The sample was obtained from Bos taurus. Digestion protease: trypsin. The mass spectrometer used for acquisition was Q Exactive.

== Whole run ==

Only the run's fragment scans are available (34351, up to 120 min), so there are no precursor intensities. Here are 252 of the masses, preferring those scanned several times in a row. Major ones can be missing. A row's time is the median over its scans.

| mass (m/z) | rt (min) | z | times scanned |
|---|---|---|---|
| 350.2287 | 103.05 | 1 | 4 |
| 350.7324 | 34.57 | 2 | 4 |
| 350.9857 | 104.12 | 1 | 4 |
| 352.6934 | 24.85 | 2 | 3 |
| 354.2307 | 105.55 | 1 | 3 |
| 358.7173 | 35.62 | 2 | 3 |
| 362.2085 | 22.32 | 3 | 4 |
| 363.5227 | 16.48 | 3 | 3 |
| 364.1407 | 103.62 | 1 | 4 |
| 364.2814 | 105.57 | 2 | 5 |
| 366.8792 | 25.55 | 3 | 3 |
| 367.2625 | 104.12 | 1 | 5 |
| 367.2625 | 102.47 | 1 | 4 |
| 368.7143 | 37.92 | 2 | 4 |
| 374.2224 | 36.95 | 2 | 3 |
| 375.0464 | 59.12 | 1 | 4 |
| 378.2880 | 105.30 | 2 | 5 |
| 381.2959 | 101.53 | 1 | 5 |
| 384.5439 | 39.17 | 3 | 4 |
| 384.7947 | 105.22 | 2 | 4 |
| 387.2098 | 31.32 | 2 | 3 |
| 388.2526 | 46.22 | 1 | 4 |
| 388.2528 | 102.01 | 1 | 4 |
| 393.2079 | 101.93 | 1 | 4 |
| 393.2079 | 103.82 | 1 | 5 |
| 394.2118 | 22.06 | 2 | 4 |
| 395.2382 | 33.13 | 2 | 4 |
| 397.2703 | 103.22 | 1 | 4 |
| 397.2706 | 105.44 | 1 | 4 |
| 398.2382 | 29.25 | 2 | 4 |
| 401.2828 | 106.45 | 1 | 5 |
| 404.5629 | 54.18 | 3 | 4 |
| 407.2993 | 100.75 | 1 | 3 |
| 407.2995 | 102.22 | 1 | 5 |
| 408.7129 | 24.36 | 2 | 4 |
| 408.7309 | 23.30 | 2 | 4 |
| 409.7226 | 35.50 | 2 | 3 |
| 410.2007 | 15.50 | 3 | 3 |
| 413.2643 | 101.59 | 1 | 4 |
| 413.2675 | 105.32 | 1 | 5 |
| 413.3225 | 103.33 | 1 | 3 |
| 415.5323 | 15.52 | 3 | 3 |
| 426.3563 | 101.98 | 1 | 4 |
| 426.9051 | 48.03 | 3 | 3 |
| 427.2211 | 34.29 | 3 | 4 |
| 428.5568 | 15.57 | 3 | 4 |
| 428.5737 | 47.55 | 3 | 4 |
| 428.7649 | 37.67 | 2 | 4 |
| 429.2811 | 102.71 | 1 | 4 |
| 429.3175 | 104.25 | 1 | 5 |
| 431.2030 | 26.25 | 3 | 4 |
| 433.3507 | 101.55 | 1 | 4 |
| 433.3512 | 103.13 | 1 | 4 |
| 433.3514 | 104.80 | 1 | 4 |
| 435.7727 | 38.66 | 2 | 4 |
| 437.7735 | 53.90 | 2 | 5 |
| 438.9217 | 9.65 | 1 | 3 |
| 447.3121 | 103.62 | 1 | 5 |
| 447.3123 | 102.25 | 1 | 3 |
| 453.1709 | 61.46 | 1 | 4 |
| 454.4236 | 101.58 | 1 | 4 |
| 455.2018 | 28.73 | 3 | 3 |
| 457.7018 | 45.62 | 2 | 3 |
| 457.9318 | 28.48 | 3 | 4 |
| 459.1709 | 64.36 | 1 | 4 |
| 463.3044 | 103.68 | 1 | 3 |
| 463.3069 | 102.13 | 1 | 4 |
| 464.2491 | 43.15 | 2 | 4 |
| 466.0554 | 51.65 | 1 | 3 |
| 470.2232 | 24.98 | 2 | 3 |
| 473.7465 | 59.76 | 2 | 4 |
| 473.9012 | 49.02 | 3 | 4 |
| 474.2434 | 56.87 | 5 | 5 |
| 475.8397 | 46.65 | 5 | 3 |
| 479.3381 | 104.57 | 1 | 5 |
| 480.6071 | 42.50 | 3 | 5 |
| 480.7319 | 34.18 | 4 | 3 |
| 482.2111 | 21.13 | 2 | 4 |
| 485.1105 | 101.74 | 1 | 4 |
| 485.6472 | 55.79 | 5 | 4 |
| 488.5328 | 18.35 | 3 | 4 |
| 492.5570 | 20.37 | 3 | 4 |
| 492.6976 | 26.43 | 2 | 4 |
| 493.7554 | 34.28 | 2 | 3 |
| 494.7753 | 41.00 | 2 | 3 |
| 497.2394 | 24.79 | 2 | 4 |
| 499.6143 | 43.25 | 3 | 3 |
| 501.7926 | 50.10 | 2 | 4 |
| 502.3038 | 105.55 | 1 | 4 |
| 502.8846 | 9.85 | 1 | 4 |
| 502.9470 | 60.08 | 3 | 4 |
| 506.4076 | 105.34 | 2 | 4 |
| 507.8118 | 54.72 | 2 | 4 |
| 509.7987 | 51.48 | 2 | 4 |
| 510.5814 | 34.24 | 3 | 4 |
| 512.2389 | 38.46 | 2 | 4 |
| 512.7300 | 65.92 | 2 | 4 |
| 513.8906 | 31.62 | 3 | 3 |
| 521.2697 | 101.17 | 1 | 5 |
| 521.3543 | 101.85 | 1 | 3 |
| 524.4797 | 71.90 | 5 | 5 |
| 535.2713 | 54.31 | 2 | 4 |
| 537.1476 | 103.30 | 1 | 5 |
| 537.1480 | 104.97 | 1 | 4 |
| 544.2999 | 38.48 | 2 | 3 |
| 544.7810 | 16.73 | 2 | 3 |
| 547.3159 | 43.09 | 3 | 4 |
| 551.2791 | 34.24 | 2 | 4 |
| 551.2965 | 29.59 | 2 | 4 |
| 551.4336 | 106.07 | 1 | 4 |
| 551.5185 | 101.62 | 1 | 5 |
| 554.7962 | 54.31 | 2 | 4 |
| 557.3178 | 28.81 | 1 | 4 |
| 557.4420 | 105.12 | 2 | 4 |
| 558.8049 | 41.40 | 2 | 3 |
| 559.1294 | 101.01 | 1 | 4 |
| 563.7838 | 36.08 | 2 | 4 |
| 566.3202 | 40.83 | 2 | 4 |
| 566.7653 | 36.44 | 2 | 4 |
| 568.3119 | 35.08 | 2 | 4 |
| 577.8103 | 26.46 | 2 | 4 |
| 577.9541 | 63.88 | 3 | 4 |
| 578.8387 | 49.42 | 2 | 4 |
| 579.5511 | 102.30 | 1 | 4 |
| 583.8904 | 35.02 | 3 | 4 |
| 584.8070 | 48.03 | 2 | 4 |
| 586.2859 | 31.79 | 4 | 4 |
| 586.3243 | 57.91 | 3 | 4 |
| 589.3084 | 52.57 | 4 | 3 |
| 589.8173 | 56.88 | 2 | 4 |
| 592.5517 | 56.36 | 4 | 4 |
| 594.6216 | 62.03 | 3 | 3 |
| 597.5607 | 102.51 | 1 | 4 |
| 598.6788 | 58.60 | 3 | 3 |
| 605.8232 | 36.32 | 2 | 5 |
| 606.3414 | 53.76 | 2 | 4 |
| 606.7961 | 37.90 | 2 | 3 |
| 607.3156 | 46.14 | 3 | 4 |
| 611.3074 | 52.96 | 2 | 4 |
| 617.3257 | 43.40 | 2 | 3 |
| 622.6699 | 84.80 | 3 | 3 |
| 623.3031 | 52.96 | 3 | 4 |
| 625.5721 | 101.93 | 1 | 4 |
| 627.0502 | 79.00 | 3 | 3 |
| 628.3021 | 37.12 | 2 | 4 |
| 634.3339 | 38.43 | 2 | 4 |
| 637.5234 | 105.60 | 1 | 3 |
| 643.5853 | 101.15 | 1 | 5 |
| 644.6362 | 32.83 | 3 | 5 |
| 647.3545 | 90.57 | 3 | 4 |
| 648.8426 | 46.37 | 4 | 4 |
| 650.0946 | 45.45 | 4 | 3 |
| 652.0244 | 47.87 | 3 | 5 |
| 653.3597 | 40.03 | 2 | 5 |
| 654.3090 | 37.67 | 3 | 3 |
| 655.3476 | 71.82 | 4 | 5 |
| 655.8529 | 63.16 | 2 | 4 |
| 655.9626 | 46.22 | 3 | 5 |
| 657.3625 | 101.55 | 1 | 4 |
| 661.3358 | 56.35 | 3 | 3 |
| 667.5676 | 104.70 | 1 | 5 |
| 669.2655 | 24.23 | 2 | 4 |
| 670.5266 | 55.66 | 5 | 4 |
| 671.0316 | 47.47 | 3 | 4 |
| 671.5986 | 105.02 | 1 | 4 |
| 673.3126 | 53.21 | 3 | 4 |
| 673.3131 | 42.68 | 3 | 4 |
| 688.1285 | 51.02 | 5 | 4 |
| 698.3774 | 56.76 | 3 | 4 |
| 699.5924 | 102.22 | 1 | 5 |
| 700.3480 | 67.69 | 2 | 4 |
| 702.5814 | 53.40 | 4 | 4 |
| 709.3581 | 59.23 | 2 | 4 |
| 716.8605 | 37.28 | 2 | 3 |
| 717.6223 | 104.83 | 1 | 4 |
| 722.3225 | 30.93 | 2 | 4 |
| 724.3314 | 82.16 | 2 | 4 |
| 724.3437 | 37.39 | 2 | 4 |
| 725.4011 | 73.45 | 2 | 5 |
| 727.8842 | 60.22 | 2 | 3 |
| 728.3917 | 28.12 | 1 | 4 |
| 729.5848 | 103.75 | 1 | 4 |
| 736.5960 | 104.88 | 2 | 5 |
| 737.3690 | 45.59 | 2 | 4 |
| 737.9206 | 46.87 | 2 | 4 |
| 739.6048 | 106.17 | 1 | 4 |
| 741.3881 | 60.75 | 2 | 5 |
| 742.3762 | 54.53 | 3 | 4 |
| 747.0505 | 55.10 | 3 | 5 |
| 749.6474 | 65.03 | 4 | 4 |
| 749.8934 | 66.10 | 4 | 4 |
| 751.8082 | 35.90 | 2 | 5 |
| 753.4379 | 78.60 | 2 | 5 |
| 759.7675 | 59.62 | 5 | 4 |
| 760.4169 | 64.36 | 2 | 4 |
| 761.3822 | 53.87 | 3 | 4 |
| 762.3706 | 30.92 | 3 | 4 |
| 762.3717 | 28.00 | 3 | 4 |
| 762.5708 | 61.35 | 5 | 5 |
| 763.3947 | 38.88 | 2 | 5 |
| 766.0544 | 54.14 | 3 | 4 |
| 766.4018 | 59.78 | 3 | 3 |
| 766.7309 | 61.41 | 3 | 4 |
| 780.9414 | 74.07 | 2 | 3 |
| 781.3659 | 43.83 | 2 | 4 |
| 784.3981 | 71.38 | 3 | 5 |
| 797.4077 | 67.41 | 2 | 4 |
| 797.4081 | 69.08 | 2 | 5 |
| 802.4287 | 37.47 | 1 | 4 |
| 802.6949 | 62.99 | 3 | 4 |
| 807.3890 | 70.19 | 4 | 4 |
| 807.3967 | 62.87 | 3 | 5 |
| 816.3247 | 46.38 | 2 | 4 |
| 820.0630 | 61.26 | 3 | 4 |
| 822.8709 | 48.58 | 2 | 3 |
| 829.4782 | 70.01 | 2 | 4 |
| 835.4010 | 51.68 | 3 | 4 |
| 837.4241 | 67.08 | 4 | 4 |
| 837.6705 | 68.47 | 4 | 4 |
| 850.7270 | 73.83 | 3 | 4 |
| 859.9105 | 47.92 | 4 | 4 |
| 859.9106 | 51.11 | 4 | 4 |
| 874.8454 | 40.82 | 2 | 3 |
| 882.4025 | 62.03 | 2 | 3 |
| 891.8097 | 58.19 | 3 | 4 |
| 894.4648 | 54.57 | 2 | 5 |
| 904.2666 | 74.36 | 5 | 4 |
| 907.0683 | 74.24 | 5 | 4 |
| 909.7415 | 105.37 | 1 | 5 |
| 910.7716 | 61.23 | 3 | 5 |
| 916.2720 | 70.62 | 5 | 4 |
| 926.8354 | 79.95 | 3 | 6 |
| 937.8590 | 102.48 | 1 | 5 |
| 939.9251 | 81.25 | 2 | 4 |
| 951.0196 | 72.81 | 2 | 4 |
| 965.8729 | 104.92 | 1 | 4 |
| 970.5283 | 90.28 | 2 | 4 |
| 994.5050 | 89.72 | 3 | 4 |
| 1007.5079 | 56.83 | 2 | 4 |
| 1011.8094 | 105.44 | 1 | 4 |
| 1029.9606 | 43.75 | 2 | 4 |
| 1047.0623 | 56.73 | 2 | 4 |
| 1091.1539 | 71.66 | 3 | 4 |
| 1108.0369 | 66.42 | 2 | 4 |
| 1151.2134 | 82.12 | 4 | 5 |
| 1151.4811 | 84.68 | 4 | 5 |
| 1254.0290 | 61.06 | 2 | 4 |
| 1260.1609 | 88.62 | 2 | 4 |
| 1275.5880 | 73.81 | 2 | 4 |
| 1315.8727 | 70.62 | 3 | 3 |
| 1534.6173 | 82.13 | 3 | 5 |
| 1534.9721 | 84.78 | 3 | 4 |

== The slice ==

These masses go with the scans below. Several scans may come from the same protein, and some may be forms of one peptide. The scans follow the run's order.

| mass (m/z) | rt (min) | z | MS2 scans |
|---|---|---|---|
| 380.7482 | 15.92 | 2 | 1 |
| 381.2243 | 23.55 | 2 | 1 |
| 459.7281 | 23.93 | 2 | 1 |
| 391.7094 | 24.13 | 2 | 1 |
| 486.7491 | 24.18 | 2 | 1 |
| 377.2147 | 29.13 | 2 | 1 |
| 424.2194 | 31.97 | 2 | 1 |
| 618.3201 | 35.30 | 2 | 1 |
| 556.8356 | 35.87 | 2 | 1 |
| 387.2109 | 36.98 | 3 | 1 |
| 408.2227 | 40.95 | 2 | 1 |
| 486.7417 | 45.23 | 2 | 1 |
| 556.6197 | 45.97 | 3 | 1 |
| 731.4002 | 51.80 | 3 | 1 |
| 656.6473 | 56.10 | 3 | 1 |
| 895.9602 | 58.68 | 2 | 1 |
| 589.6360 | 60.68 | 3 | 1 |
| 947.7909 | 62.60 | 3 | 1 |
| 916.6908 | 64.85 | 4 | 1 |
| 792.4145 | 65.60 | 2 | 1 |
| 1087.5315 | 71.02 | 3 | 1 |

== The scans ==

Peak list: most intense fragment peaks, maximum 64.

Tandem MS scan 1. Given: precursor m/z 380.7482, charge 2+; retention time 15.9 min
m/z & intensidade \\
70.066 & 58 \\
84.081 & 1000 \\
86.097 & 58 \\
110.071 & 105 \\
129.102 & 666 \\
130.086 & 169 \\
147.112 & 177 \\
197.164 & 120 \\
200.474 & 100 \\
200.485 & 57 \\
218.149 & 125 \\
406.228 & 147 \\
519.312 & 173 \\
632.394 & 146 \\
Top hit: KIISTAK
Assignment confidence: confident
Ions assigned: 147.112 [y1], 218.149 [y2], 406.228 [y4], 519.312 [y5], 632.394 [y6], 129.102 [y1-H2O], 130.086 [y1-NH3], 84.081 [Imm-K-NH3], 86.097 [Imm-L/I]

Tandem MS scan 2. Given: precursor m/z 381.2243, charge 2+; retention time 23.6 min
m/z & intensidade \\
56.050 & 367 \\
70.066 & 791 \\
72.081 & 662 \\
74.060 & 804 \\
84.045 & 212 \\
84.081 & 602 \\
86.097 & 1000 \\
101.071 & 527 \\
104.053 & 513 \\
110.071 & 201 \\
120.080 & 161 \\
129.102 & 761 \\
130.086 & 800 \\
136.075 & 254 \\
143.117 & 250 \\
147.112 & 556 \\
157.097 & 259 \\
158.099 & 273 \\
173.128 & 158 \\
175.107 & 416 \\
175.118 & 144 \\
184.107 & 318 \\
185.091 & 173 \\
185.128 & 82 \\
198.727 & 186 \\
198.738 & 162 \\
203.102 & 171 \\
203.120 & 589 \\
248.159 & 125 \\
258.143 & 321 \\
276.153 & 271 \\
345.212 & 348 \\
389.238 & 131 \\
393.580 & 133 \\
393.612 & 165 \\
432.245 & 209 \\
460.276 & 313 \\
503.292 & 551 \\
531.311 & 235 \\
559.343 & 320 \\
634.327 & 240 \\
Top hit: TTVAIEK
Assignment confidence: confident
Ions assigned: 147.112 [y1], 276.153 [y2], 389.238 [y3], 460.276 [y4], 559.343 [y5], 203.102 [b2], 129.102 [y1-H2O], 130.086 [y1-NH3], 258.143 [y2-H2O], 185.091 [b2-H2O], 74.060 [a1], 175.107 [a2], 185.128 [int. AI], 72.081 [Imm-V], 84.045 [Imm-E-H2O], 84.081 [Imm-K-NH3], 86.097 [Imm-L/I]

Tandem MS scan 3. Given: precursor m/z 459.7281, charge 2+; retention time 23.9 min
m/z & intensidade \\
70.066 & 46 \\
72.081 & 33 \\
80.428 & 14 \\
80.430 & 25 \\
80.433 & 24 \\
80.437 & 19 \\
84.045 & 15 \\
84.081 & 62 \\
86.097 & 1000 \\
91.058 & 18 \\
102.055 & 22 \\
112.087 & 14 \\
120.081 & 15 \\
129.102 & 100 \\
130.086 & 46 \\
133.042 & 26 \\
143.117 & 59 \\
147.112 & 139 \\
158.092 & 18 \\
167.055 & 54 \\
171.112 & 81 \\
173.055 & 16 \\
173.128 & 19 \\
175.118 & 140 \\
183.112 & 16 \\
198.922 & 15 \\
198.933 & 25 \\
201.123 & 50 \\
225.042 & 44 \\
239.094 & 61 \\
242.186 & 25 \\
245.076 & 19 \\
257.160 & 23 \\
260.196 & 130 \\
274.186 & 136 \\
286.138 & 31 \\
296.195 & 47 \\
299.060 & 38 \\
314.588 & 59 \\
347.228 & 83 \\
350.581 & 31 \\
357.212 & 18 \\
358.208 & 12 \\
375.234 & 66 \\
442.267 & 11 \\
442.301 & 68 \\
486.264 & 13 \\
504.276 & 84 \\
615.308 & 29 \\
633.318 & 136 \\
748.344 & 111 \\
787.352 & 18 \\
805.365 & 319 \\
Top hit: IKDEEER
Assignment confidence: possible
Could also be: LKDEEER [possible]
Ions assigned, taking the likeliest candidate: 175.118 [y1], 805.365 [y6], 242.186 [b2], 357.212 [b3], 158.092 [y1-NH3], 787.352 [y6-H2O], 245.076 [int. DE], 84.045 [Imm-E-H2O], 84.081 [Imm-K-NH3], 86.097 [Imm-L/I], 102.055 [Imm-E], 112.087 [Imm-R-NH3]

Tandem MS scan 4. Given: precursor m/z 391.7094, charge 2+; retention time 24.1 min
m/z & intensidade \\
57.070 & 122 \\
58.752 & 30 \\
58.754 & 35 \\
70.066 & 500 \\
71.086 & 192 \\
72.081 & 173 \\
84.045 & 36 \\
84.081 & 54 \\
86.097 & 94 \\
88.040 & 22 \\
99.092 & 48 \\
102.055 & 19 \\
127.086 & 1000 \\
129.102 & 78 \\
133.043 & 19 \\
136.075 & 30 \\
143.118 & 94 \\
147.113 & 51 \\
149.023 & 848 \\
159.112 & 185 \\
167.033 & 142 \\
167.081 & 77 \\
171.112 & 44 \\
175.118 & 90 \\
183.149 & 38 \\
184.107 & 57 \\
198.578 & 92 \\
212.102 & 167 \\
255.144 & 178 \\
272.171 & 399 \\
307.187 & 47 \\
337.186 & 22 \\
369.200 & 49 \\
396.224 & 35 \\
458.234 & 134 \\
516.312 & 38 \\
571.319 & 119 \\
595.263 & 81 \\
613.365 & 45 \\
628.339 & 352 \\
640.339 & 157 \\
Top hit: GGPLADPR
Assignment confidence: probable
Ions assigned: 175.118 [y1], 272.171 [y2], 458.234 [y4], 571.319 [y5], 212.102 [b3], 396.224 [b5], 255.144 [y2-NH3], 184.107 [a3], 70.066 [Imm-P], 86.097 [Imm-L/I], 88.040 [Imm-D]

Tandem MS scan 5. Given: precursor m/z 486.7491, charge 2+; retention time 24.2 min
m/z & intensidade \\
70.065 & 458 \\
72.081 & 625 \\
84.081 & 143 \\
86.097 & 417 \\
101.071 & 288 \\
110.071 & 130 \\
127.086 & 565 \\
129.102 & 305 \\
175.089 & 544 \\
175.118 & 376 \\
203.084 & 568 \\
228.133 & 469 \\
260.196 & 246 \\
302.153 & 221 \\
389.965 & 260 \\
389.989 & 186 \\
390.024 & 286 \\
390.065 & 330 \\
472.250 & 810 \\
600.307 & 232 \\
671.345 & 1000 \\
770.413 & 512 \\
Top hit: AMVAQPAER
Assignment confidence: confident
Ions assigned: 175.118 [y1], 472.250 [y4], 600.307 [y5], 671.345 [y6], 770.413 [y7], 203.084 [b2], 302.153 [b3], 175.089 [a2], 70.065 [Imm-P], 72.081 [Imm-V], 101.071 [Imm-Q]

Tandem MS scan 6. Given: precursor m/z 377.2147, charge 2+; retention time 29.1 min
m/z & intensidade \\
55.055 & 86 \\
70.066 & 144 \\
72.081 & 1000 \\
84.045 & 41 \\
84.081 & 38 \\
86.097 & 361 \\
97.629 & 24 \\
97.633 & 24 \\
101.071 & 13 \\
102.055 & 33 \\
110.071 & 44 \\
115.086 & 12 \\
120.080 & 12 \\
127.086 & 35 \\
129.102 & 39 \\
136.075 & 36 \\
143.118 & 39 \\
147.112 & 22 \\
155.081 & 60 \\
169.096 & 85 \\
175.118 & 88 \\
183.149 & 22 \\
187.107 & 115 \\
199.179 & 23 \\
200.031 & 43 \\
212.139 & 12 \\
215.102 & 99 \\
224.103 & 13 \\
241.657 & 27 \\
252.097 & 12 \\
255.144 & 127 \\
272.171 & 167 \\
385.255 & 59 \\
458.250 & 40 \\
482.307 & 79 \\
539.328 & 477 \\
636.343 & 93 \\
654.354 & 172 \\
Top hit: VDGPLPR
Assignment confidence: confident
Ions assigned: 175.118 [y1], 272.171 [y2], 385.255 [y3], 482.307 [y4], 241.657 [y4(2+)], 539.328 [y5], 654.354 [y6], 215.102 [b2], 255.144 [y2-NH3], 636.343 [y6-H2O], 187.107 [a2], 127.086 [int. GP-CO], 155.081 [int. GP], 70.066 [Imm-P], 72.081 [Imm-V], 86.097 [Imm-L/I]

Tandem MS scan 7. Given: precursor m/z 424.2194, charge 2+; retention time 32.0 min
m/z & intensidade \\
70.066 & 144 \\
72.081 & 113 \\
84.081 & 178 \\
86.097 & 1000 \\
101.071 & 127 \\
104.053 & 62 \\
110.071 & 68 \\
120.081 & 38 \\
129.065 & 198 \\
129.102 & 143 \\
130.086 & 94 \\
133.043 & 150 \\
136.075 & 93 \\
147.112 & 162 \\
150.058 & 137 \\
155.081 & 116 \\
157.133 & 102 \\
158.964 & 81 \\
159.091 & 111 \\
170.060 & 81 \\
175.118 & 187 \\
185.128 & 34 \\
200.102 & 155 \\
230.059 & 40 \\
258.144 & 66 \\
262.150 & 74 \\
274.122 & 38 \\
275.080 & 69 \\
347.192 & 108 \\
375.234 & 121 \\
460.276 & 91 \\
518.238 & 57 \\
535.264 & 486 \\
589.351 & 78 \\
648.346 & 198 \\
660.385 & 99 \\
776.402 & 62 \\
Top hit: AQIQEMK
Assignment confidence: unlikely
Could also be: AQLQEMK [unlikely]; C[Carbamidomethyl]NLLAEK [unlikely]
Ions assigned, taking the likeliest candidate: 147.112 [y1], 535.264 [y4], 648.346 [y5], 776.402 [y6], 200.102 [b2], 129.102 [y1-H2O], 130.086 [y1-NH3], 518.238 [y4-NH3], 84.081 [Imm-K-NH3], 86.097 [Imm-L/I], 101.071 [Imm-Q], 104.053 [Imm-M]

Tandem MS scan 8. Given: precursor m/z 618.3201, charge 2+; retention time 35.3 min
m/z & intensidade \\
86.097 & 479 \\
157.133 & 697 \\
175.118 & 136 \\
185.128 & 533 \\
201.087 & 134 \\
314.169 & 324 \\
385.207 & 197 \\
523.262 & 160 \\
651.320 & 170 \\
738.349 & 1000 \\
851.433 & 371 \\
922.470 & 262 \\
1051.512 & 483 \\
Top hit: AIEAISQGQYR
Assignment confidence: confident
Ions assigned: 175.118 [y1], 523.262 [y4], 651.320 [y5], 738.349 [y6], 851.433 [y7], 922.470 [y8], 1051.512 [y9], 185.128 [b2], 314.169 [b3], 385.207 [b4], 157.133 [a2], 201.087 [int. EA], 86.097 [Imm-L/I]

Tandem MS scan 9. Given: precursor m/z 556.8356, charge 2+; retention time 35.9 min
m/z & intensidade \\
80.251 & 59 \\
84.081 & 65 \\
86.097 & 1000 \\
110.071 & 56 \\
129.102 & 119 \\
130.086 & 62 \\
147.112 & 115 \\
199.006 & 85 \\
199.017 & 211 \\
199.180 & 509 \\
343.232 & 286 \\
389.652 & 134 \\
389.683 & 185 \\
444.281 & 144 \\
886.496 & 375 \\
Top hit: LIGNTAVTPVK
Assignment confidence: probable
Ions assigned: 147.112 [y1], 343.232 [y3], 444.281 [y4], 886.496 [y9], 129.102 [y1-H2O], 130.086 [y1-NH3], 199.180 [a2], 84.081 [Imm-K-NH3], 86.097 [Imm-L/I]

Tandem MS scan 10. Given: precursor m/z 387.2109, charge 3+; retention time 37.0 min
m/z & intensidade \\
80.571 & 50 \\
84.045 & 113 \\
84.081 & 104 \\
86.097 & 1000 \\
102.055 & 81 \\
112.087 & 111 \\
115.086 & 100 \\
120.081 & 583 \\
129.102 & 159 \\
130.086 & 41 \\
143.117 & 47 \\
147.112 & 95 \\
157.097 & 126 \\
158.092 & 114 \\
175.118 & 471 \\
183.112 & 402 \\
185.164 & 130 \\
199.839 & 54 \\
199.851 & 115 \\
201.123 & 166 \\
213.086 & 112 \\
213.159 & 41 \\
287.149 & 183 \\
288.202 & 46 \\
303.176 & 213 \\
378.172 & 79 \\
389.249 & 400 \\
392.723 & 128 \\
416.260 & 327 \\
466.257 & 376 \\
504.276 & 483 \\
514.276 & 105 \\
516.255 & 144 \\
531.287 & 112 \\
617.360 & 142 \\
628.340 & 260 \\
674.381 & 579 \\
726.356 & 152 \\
Top hit: EVFRPDLGAR
Assignment confidence: confident
Ions assigned: 175.118 [y1], 303.176 [y3], 416.260 [y4], 531.287 [y5], 628.340 [y6], 392.723 [y7(2+)], 466.257 [y8(2+)], 158.092 [y1-NH3], 514.276 [b4-H2O], 726.356 [b6-H2O], 102.055 [a1], 201.123 [a2], 213.086 [int. PD], 516.255 [int. FRPD], 84.045 [Imm-E-H2O], 86.097 [Imm-L/I], 112.087 [Imm-R-NH3], 120.081 [Imm-F]

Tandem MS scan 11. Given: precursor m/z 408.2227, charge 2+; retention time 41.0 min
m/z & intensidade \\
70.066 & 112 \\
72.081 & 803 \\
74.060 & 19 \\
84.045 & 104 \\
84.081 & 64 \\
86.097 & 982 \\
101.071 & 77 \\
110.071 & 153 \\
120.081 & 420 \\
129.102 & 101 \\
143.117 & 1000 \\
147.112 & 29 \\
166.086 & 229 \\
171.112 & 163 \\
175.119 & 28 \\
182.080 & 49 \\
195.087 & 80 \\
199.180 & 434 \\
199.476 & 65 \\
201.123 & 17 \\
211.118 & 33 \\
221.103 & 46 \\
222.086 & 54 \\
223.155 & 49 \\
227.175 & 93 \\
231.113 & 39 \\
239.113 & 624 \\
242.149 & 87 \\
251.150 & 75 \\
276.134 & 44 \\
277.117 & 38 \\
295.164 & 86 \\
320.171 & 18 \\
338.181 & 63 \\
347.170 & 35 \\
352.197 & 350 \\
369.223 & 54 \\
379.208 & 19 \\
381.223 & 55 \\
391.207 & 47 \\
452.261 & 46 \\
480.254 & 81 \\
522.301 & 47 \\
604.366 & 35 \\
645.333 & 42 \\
Top hit: none found

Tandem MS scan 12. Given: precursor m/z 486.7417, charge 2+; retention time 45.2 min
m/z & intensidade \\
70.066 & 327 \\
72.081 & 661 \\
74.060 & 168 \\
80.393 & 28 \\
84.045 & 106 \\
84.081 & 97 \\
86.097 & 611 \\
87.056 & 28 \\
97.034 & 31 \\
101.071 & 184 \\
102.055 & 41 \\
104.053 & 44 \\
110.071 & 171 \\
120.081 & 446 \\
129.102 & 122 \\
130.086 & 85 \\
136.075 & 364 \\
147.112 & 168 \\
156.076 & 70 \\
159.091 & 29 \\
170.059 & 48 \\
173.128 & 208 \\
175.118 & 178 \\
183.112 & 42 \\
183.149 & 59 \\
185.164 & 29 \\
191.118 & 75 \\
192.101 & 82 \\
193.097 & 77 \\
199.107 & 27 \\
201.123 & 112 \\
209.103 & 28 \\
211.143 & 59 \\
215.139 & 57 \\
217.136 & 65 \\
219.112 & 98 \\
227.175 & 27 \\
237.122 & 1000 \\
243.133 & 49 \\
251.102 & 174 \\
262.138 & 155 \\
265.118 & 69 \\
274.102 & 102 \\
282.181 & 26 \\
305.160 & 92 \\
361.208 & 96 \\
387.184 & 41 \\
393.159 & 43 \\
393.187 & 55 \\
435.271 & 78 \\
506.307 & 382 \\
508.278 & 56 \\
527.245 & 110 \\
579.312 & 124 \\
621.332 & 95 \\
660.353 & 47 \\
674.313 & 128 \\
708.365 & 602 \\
Top hit: TYSDALFR
Assignment confidence: confident
Ions assigned: 175.118 [y1], 435.271 [y3], 506.307 [y4], 621.332 [y5], 708.365 [y6], 265.118 [b2], 305.160 [y2-NH3], 74.060 [a1], 237.122 [a2], 251.102 [int. YS], 274.102 [int. SDA], 387.184 [int. SDAL], 86.097 [Imm-L/I], 120.081 [Imm-F], 136.075 [Imm-Y]

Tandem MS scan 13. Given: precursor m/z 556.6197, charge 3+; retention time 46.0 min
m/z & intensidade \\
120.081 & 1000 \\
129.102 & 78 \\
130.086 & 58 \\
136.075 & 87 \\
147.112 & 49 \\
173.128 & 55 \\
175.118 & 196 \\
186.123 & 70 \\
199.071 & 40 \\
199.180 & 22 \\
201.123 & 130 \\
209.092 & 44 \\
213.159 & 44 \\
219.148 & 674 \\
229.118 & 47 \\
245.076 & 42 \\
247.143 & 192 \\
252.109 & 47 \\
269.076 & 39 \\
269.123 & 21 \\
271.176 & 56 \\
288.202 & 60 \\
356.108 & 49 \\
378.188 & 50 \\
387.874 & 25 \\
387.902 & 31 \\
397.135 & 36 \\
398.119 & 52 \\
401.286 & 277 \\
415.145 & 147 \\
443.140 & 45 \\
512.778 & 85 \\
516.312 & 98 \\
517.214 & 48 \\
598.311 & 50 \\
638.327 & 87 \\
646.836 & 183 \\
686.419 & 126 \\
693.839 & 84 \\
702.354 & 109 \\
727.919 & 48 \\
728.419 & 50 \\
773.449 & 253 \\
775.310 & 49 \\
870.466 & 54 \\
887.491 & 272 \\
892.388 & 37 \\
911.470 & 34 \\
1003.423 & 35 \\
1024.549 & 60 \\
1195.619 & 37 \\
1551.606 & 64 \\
Top hit: FVEPGNHNSGIDLLR
Assignment confidence: confident
Ions assigned: 175.118 [y1], 288.202 [y2], 401.286 [y3], 516.312 [y4], 686.419 [y6], 773.449 [y7], 887.491 [y8], 1024.549 [y9], 512.778 [y9(2+)], 1195.619 [y11], 598.311 [y11(2+)], 646.836 [y12(2+)], 247.143 [b2], 271.176 [y2-NH3], 870.466 [y8-NH3], 638.327 [y12-NH3(2+)], 702.354 [y13-H2O(2+)], 219.148 [a2], 201.123 [int. VE-CO], 229.118 [int. VE], 252.109 [int. NH], 269.123 [int. PGN], 120.081 [Imm-F]

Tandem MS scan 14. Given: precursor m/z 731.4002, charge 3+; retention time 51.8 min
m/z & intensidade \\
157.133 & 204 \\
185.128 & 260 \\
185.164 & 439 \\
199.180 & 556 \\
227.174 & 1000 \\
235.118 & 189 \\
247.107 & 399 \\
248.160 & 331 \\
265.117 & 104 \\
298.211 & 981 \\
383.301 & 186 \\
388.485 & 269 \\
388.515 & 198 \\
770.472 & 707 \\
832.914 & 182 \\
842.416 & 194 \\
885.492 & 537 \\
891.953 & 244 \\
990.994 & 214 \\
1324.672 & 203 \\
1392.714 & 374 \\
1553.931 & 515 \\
Top hit: ILAIVGTAESNSEHPLGAAITK
Assignment confidence: possible
Ions assigned: 248.160 [y2], 770.472 [y8], 1324.672 [y13], 227.174 [b2], 298.211 [b3], 832.914 [y17-H2O(2+)], 199.180 [a2], 157.133 [int. LA-CO], 185.128 [int. LA], 235.118 [int. HP]

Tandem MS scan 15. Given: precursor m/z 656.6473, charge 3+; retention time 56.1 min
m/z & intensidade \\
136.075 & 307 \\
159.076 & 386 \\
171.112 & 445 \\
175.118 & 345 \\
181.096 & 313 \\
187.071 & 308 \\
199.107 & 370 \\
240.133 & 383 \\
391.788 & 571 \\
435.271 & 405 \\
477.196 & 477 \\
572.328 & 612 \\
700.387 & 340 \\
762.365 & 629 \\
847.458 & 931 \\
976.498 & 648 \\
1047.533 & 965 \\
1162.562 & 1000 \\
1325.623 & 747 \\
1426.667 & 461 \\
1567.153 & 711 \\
Top hit: no reliable match

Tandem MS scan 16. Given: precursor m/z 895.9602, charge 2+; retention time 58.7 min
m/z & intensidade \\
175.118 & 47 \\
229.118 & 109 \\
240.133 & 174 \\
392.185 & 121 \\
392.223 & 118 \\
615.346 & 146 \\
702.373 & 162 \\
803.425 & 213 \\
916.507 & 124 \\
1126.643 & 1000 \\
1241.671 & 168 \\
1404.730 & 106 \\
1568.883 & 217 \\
Top hit: GTVEYDPLLTSPETLR
Assignment confidence: confident
Ions assigned: 175.118 [y1], 615.346 [y5], 702.373 [y6], 803.425 [y7], 916.507 [y8], 1126.643 [y10], 1241.671 [y11], 1404.730 [y12], 240.133 [b3-H2O], 229.118 [int. VE]

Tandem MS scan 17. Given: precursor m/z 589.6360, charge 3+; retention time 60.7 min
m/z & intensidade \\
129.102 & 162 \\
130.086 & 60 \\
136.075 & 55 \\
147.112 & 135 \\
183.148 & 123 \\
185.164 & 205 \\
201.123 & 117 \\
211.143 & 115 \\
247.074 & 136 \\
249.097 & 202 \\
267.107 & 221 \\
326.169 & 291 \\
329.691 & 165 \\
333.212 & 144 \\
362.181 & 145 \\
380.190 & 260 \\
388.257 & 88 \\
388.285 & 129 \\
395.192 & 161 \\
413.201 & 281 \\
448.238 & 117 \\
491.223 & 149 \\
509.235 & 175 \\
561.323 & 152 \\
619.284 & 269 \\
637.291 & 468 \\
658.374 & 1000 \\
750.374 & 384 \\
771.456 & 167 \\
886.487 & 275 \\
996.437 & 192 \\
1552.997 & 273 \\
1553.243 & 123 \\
Top hit: EHLEQLMDLPLDSVK
Assignment confidence: confident
Ions assigned: 147.112 [y1], 333.212 [y3], 448.238 [y4], 561.323 [y5], 658.374 [y6], 329.691 [y6(2+)], 771.456 [y7], 886.487 [y8], 267.107 [b2], 380.190 [b3], 509.235 [b4], 637.291 [b5], 750.374 [b6], 996.437 [b8], 129.102 [y1-H2O], 130.086 [y1-NH3], 249.097 [b2-H2O], 362.181 [b3-H2O], 491.223 [b4-H2O], 619.284 [b5-H2O], 183.148 [int. LP-CO], 211.143 [int. LP], 247.074 [int. MD], 326.169 [int. DLP], 413.201 [int. PLDS]

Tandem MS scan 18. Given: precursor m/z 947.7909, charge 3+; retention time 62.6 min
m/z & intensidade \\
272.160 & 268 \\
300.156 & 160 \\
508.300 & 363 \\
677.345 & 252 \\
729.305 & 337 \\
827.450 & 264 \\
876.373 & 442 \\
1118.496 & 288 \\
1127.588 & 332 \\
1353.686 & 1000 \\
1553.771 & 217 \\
Top hit: [Carbamidomethyl]-LEGEDQFLEVAEAPEATQATFPVHR
Assignment confidence: possible
Ions assigned: 508.300 [y4], 827.450 [y7], 1127.588 [y10], 1353.686 [y12], 677.345 [y12(2+)], 1553.771 [y14], 300.156 [b2], 729.305 [b6], 876.373 [b7], 1118.496 [b9], 272.160 [a2]

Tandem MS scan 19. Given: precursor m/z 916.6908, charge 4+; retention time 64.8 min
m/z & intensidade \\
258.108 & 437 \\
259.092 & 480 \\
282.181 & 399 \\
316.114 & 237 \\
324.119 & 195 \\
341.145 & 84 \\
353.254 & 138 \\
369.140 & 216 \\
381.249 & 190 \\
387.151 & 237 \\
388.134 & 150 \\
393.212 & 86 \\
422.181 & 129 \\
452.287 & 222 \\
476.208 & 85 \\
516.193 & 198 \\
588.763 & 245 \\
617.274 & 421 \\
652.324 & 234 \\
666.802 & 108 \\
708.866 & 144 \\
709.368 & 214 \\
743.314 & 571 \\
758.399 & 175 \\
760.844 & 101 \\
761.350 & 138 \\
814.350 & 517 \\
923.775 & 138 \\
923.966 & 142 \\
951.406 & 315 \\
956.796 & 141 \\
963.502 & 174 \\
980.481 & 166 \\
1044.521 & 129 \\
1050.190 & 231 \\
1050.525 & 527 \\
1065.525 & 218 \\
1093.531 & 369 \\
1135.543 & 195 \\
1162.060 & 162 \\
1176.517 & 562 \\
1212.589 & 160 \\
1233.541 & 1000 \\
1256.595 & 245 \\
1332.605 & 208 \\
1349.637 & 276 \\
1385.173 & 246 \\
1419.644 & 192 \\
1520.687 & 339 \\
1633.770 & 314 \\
Top hit: AGEEEPLAVAWSTHGPADLVLTSVGPQHAGTYSC[Carbamidomethyl]R
Assignment confidence: probable
Ions assigned: 422.181 [y3], 743.314 [y6], 814.350 [y7], 951.406 [y8], 476.208 [y8(2+)], 1176.517 [y10], 588.763 [y10(2+)], 1233.541 [y11], 617.274 [y11(2+)], 1332.605 [y12], 666.802 [y12(2+)], 1419.644 [y13], 1520.687 [y14], 760.844 [y14(2+)], 1633.770 [y15], 1093.531 [y21(2+)], 1162.060 [y22(2+)], 1212.589 [y23(2+)], 1050.190 [y30(3+)], 258.108 [b3], 387.151 [b4], 516.193 [b5], 369.140 [b4-H2O], 1135.543 [b11-H2O], 259.092 [int. EE], 282.181 [int. PLA], 316.114 [int. GEE], 341.145 [int. GPAD], 381.249 [int. PLAV], 388.134 [int. EEE], 452.287 [int. PLAVA], 761.350 [y14(2+) M+1], 1050.525 [y30(3+) M+1]

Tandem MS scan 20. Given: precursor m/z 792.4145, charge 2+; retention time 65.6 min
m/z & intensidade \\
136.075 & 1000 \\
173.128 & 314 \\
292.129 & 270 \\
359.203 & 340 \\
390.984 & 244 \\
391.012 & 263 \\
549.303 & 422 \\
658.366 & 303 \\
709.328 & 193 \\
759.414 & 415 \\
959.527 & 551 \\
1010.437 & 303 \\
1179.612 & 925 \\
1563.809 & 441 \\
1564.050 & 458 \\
Top hit: AGYLGYTVTWLPSR
Assignment confidence: probable
Ions assigned: 359.203 [y3], 658.366 [y5], 759.414 [y6], 959.527 [y8], 1179.612 [y10], 292.129 [b3], 136.075 [Imm-Y]

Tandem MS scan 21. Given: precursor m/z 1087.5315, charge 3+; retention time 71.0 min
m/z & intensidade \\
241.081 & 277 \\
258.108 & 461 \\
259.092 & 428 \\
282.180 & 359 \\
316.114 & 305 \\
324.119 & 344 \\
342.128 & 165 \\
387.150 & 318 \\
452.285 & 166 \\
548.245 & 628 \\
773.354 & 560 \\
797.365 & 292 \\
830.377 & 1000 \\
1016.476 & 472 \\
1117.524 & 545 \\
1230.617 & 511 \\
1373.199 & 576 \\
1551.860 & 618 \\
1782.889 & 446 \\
Compared with scan 19, this peptide measures about 403.16 Da lighter. The peaks in common include that scan's b3 and b4. Shifted by that mass: scan 19's y8 to 548.245 (y5 here), y10 to 773.354 (y7 here), y11 to 830.377 (y8 here), y13 to 1016.476 (y10 here), y14 to 1117.524 (y11 here).
Top hit: AGEEEPLAVAWSTHGPADLVLTSVGPQHAGTY
Assignment confidence: probable
Ions assigned: 548.245 [y5], 773.354 [y7], 830.377 [y8], 1016.476 [y10], 1117.524 [y11], 1230.617 [y12], 1782.889 [y18], 1373.199 [y27(2+)], 258.108 [b3], 387.150 [b4], 797.365 [b8], 241.081 [int. EE-H2O], 259.092 [int. EE], 282.180 [int. PLA], 316.114 [int. GEE], 452.285 [int. PLAVA]

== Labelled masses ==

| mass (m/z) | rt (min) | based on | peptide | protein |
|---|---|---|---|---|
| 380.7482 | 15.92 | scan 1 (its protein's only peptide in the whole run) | KIISTAK | RIDA (rests on one peptide) |
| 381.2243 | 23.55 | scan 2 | TTVAIEK | NIBAN1 |
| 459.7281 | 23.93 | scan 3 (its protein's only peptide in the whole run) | IKDEEER (I or L uncertain) | AKAP6 (rests on one peptide) |
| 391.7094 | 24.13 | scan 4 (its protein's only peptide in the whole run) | GGPLADPR | CSTF2T (rests on one peptide) |
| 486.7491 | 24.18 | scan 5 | AMVAQPAER | NIBAN1 |
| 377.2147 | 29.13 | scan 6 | VDGPLPR | A1BG (or a close relative) |
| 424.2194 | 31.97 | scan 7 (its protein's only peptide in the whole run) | AQIQEMK (only a guess) | CCDC25, if the peptide is right (rests on one peptide) |
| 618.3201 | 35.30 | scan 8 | AIEAISQGQYR | ATP7A |
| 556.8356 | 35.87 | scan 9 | LIGNTAVTPVK | ITGAL |
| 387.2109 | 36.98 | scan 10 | EVFRPDLGAR | ITGAL |
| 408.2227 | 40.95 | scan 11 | unlabelled | - |
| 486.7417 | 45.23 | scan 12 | TYSDALFR | CLDND1 |
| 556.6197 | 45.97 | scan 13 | FVEPGNHNSGIDLLR | CLDND1 |
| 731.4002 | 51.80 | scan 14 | ILAIVGTAESNSEHPLGAAITK (uncertain) | ATP7A, if the peptide is right |
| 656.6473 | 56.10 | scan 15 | unlabelled | - |
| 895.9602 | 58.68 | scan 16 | GTVEYDPLLTSPETLR | ATP7A |
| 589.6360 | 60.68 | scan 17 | EHLEQLMDLPLDSVK | NIBAN1 |
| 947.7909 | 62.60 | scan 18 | [Carbamidomethyl]-LEGEDQFLEVAEAPEATQATFPVHR (only a guess) | A1BG, if the peptide is right |
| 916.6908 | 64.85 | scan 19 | AGEEEPLAVAWSTHGPADLVLTSVGPQHAGTYSC[Carbamidomethyl]R | A1BG |
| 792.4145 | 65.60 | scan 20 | AGYLGYTVTWLPSR | ITGAL |
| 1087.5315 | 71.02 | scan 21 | AGEEEPLAVAWSTHGPADLVLTSVGPQHAGTY | A1BG |

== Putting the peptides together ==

- Scans 2, 5 and 17: 3 peptides of Niban apoptosis regulator 1 (NIBAN1, F1N2F1). These scans cover residues 434-442, 496-510 and 574-580 of its 1038 residues.
- Scans 6, 19 and 21: 3 peptides of Alpha-1B-glycoprotein (A1BG, Q2KJF1). These scans cover residues 404-410 and 445-479 of its 503 residues. 1 of the peptides could also come from a close relative. Scan 18 may belong here too.
- Scans 8 and 16: 2 peptides of Copper-transporting ATPase 1 (ATP7A, A0A3Q1ML70). These scans cover residues 351-361 and 434-449 of its 1517 residues. Scan 14 may belong here too.
- Scans 9, 10 and 20: 3 peptides of Integrin alpha-L (ITGAL, P61625). These scans cover residues 240-249, 398-411 and 692-702 of its 1165 residues.
- Scans 12 and 13: 2 peptides of Claudin domain-containing protein 1 (CLDND1, A0A3Q1N9J7). These scans cover residues 144-151 and 200-214 of its 334 residues.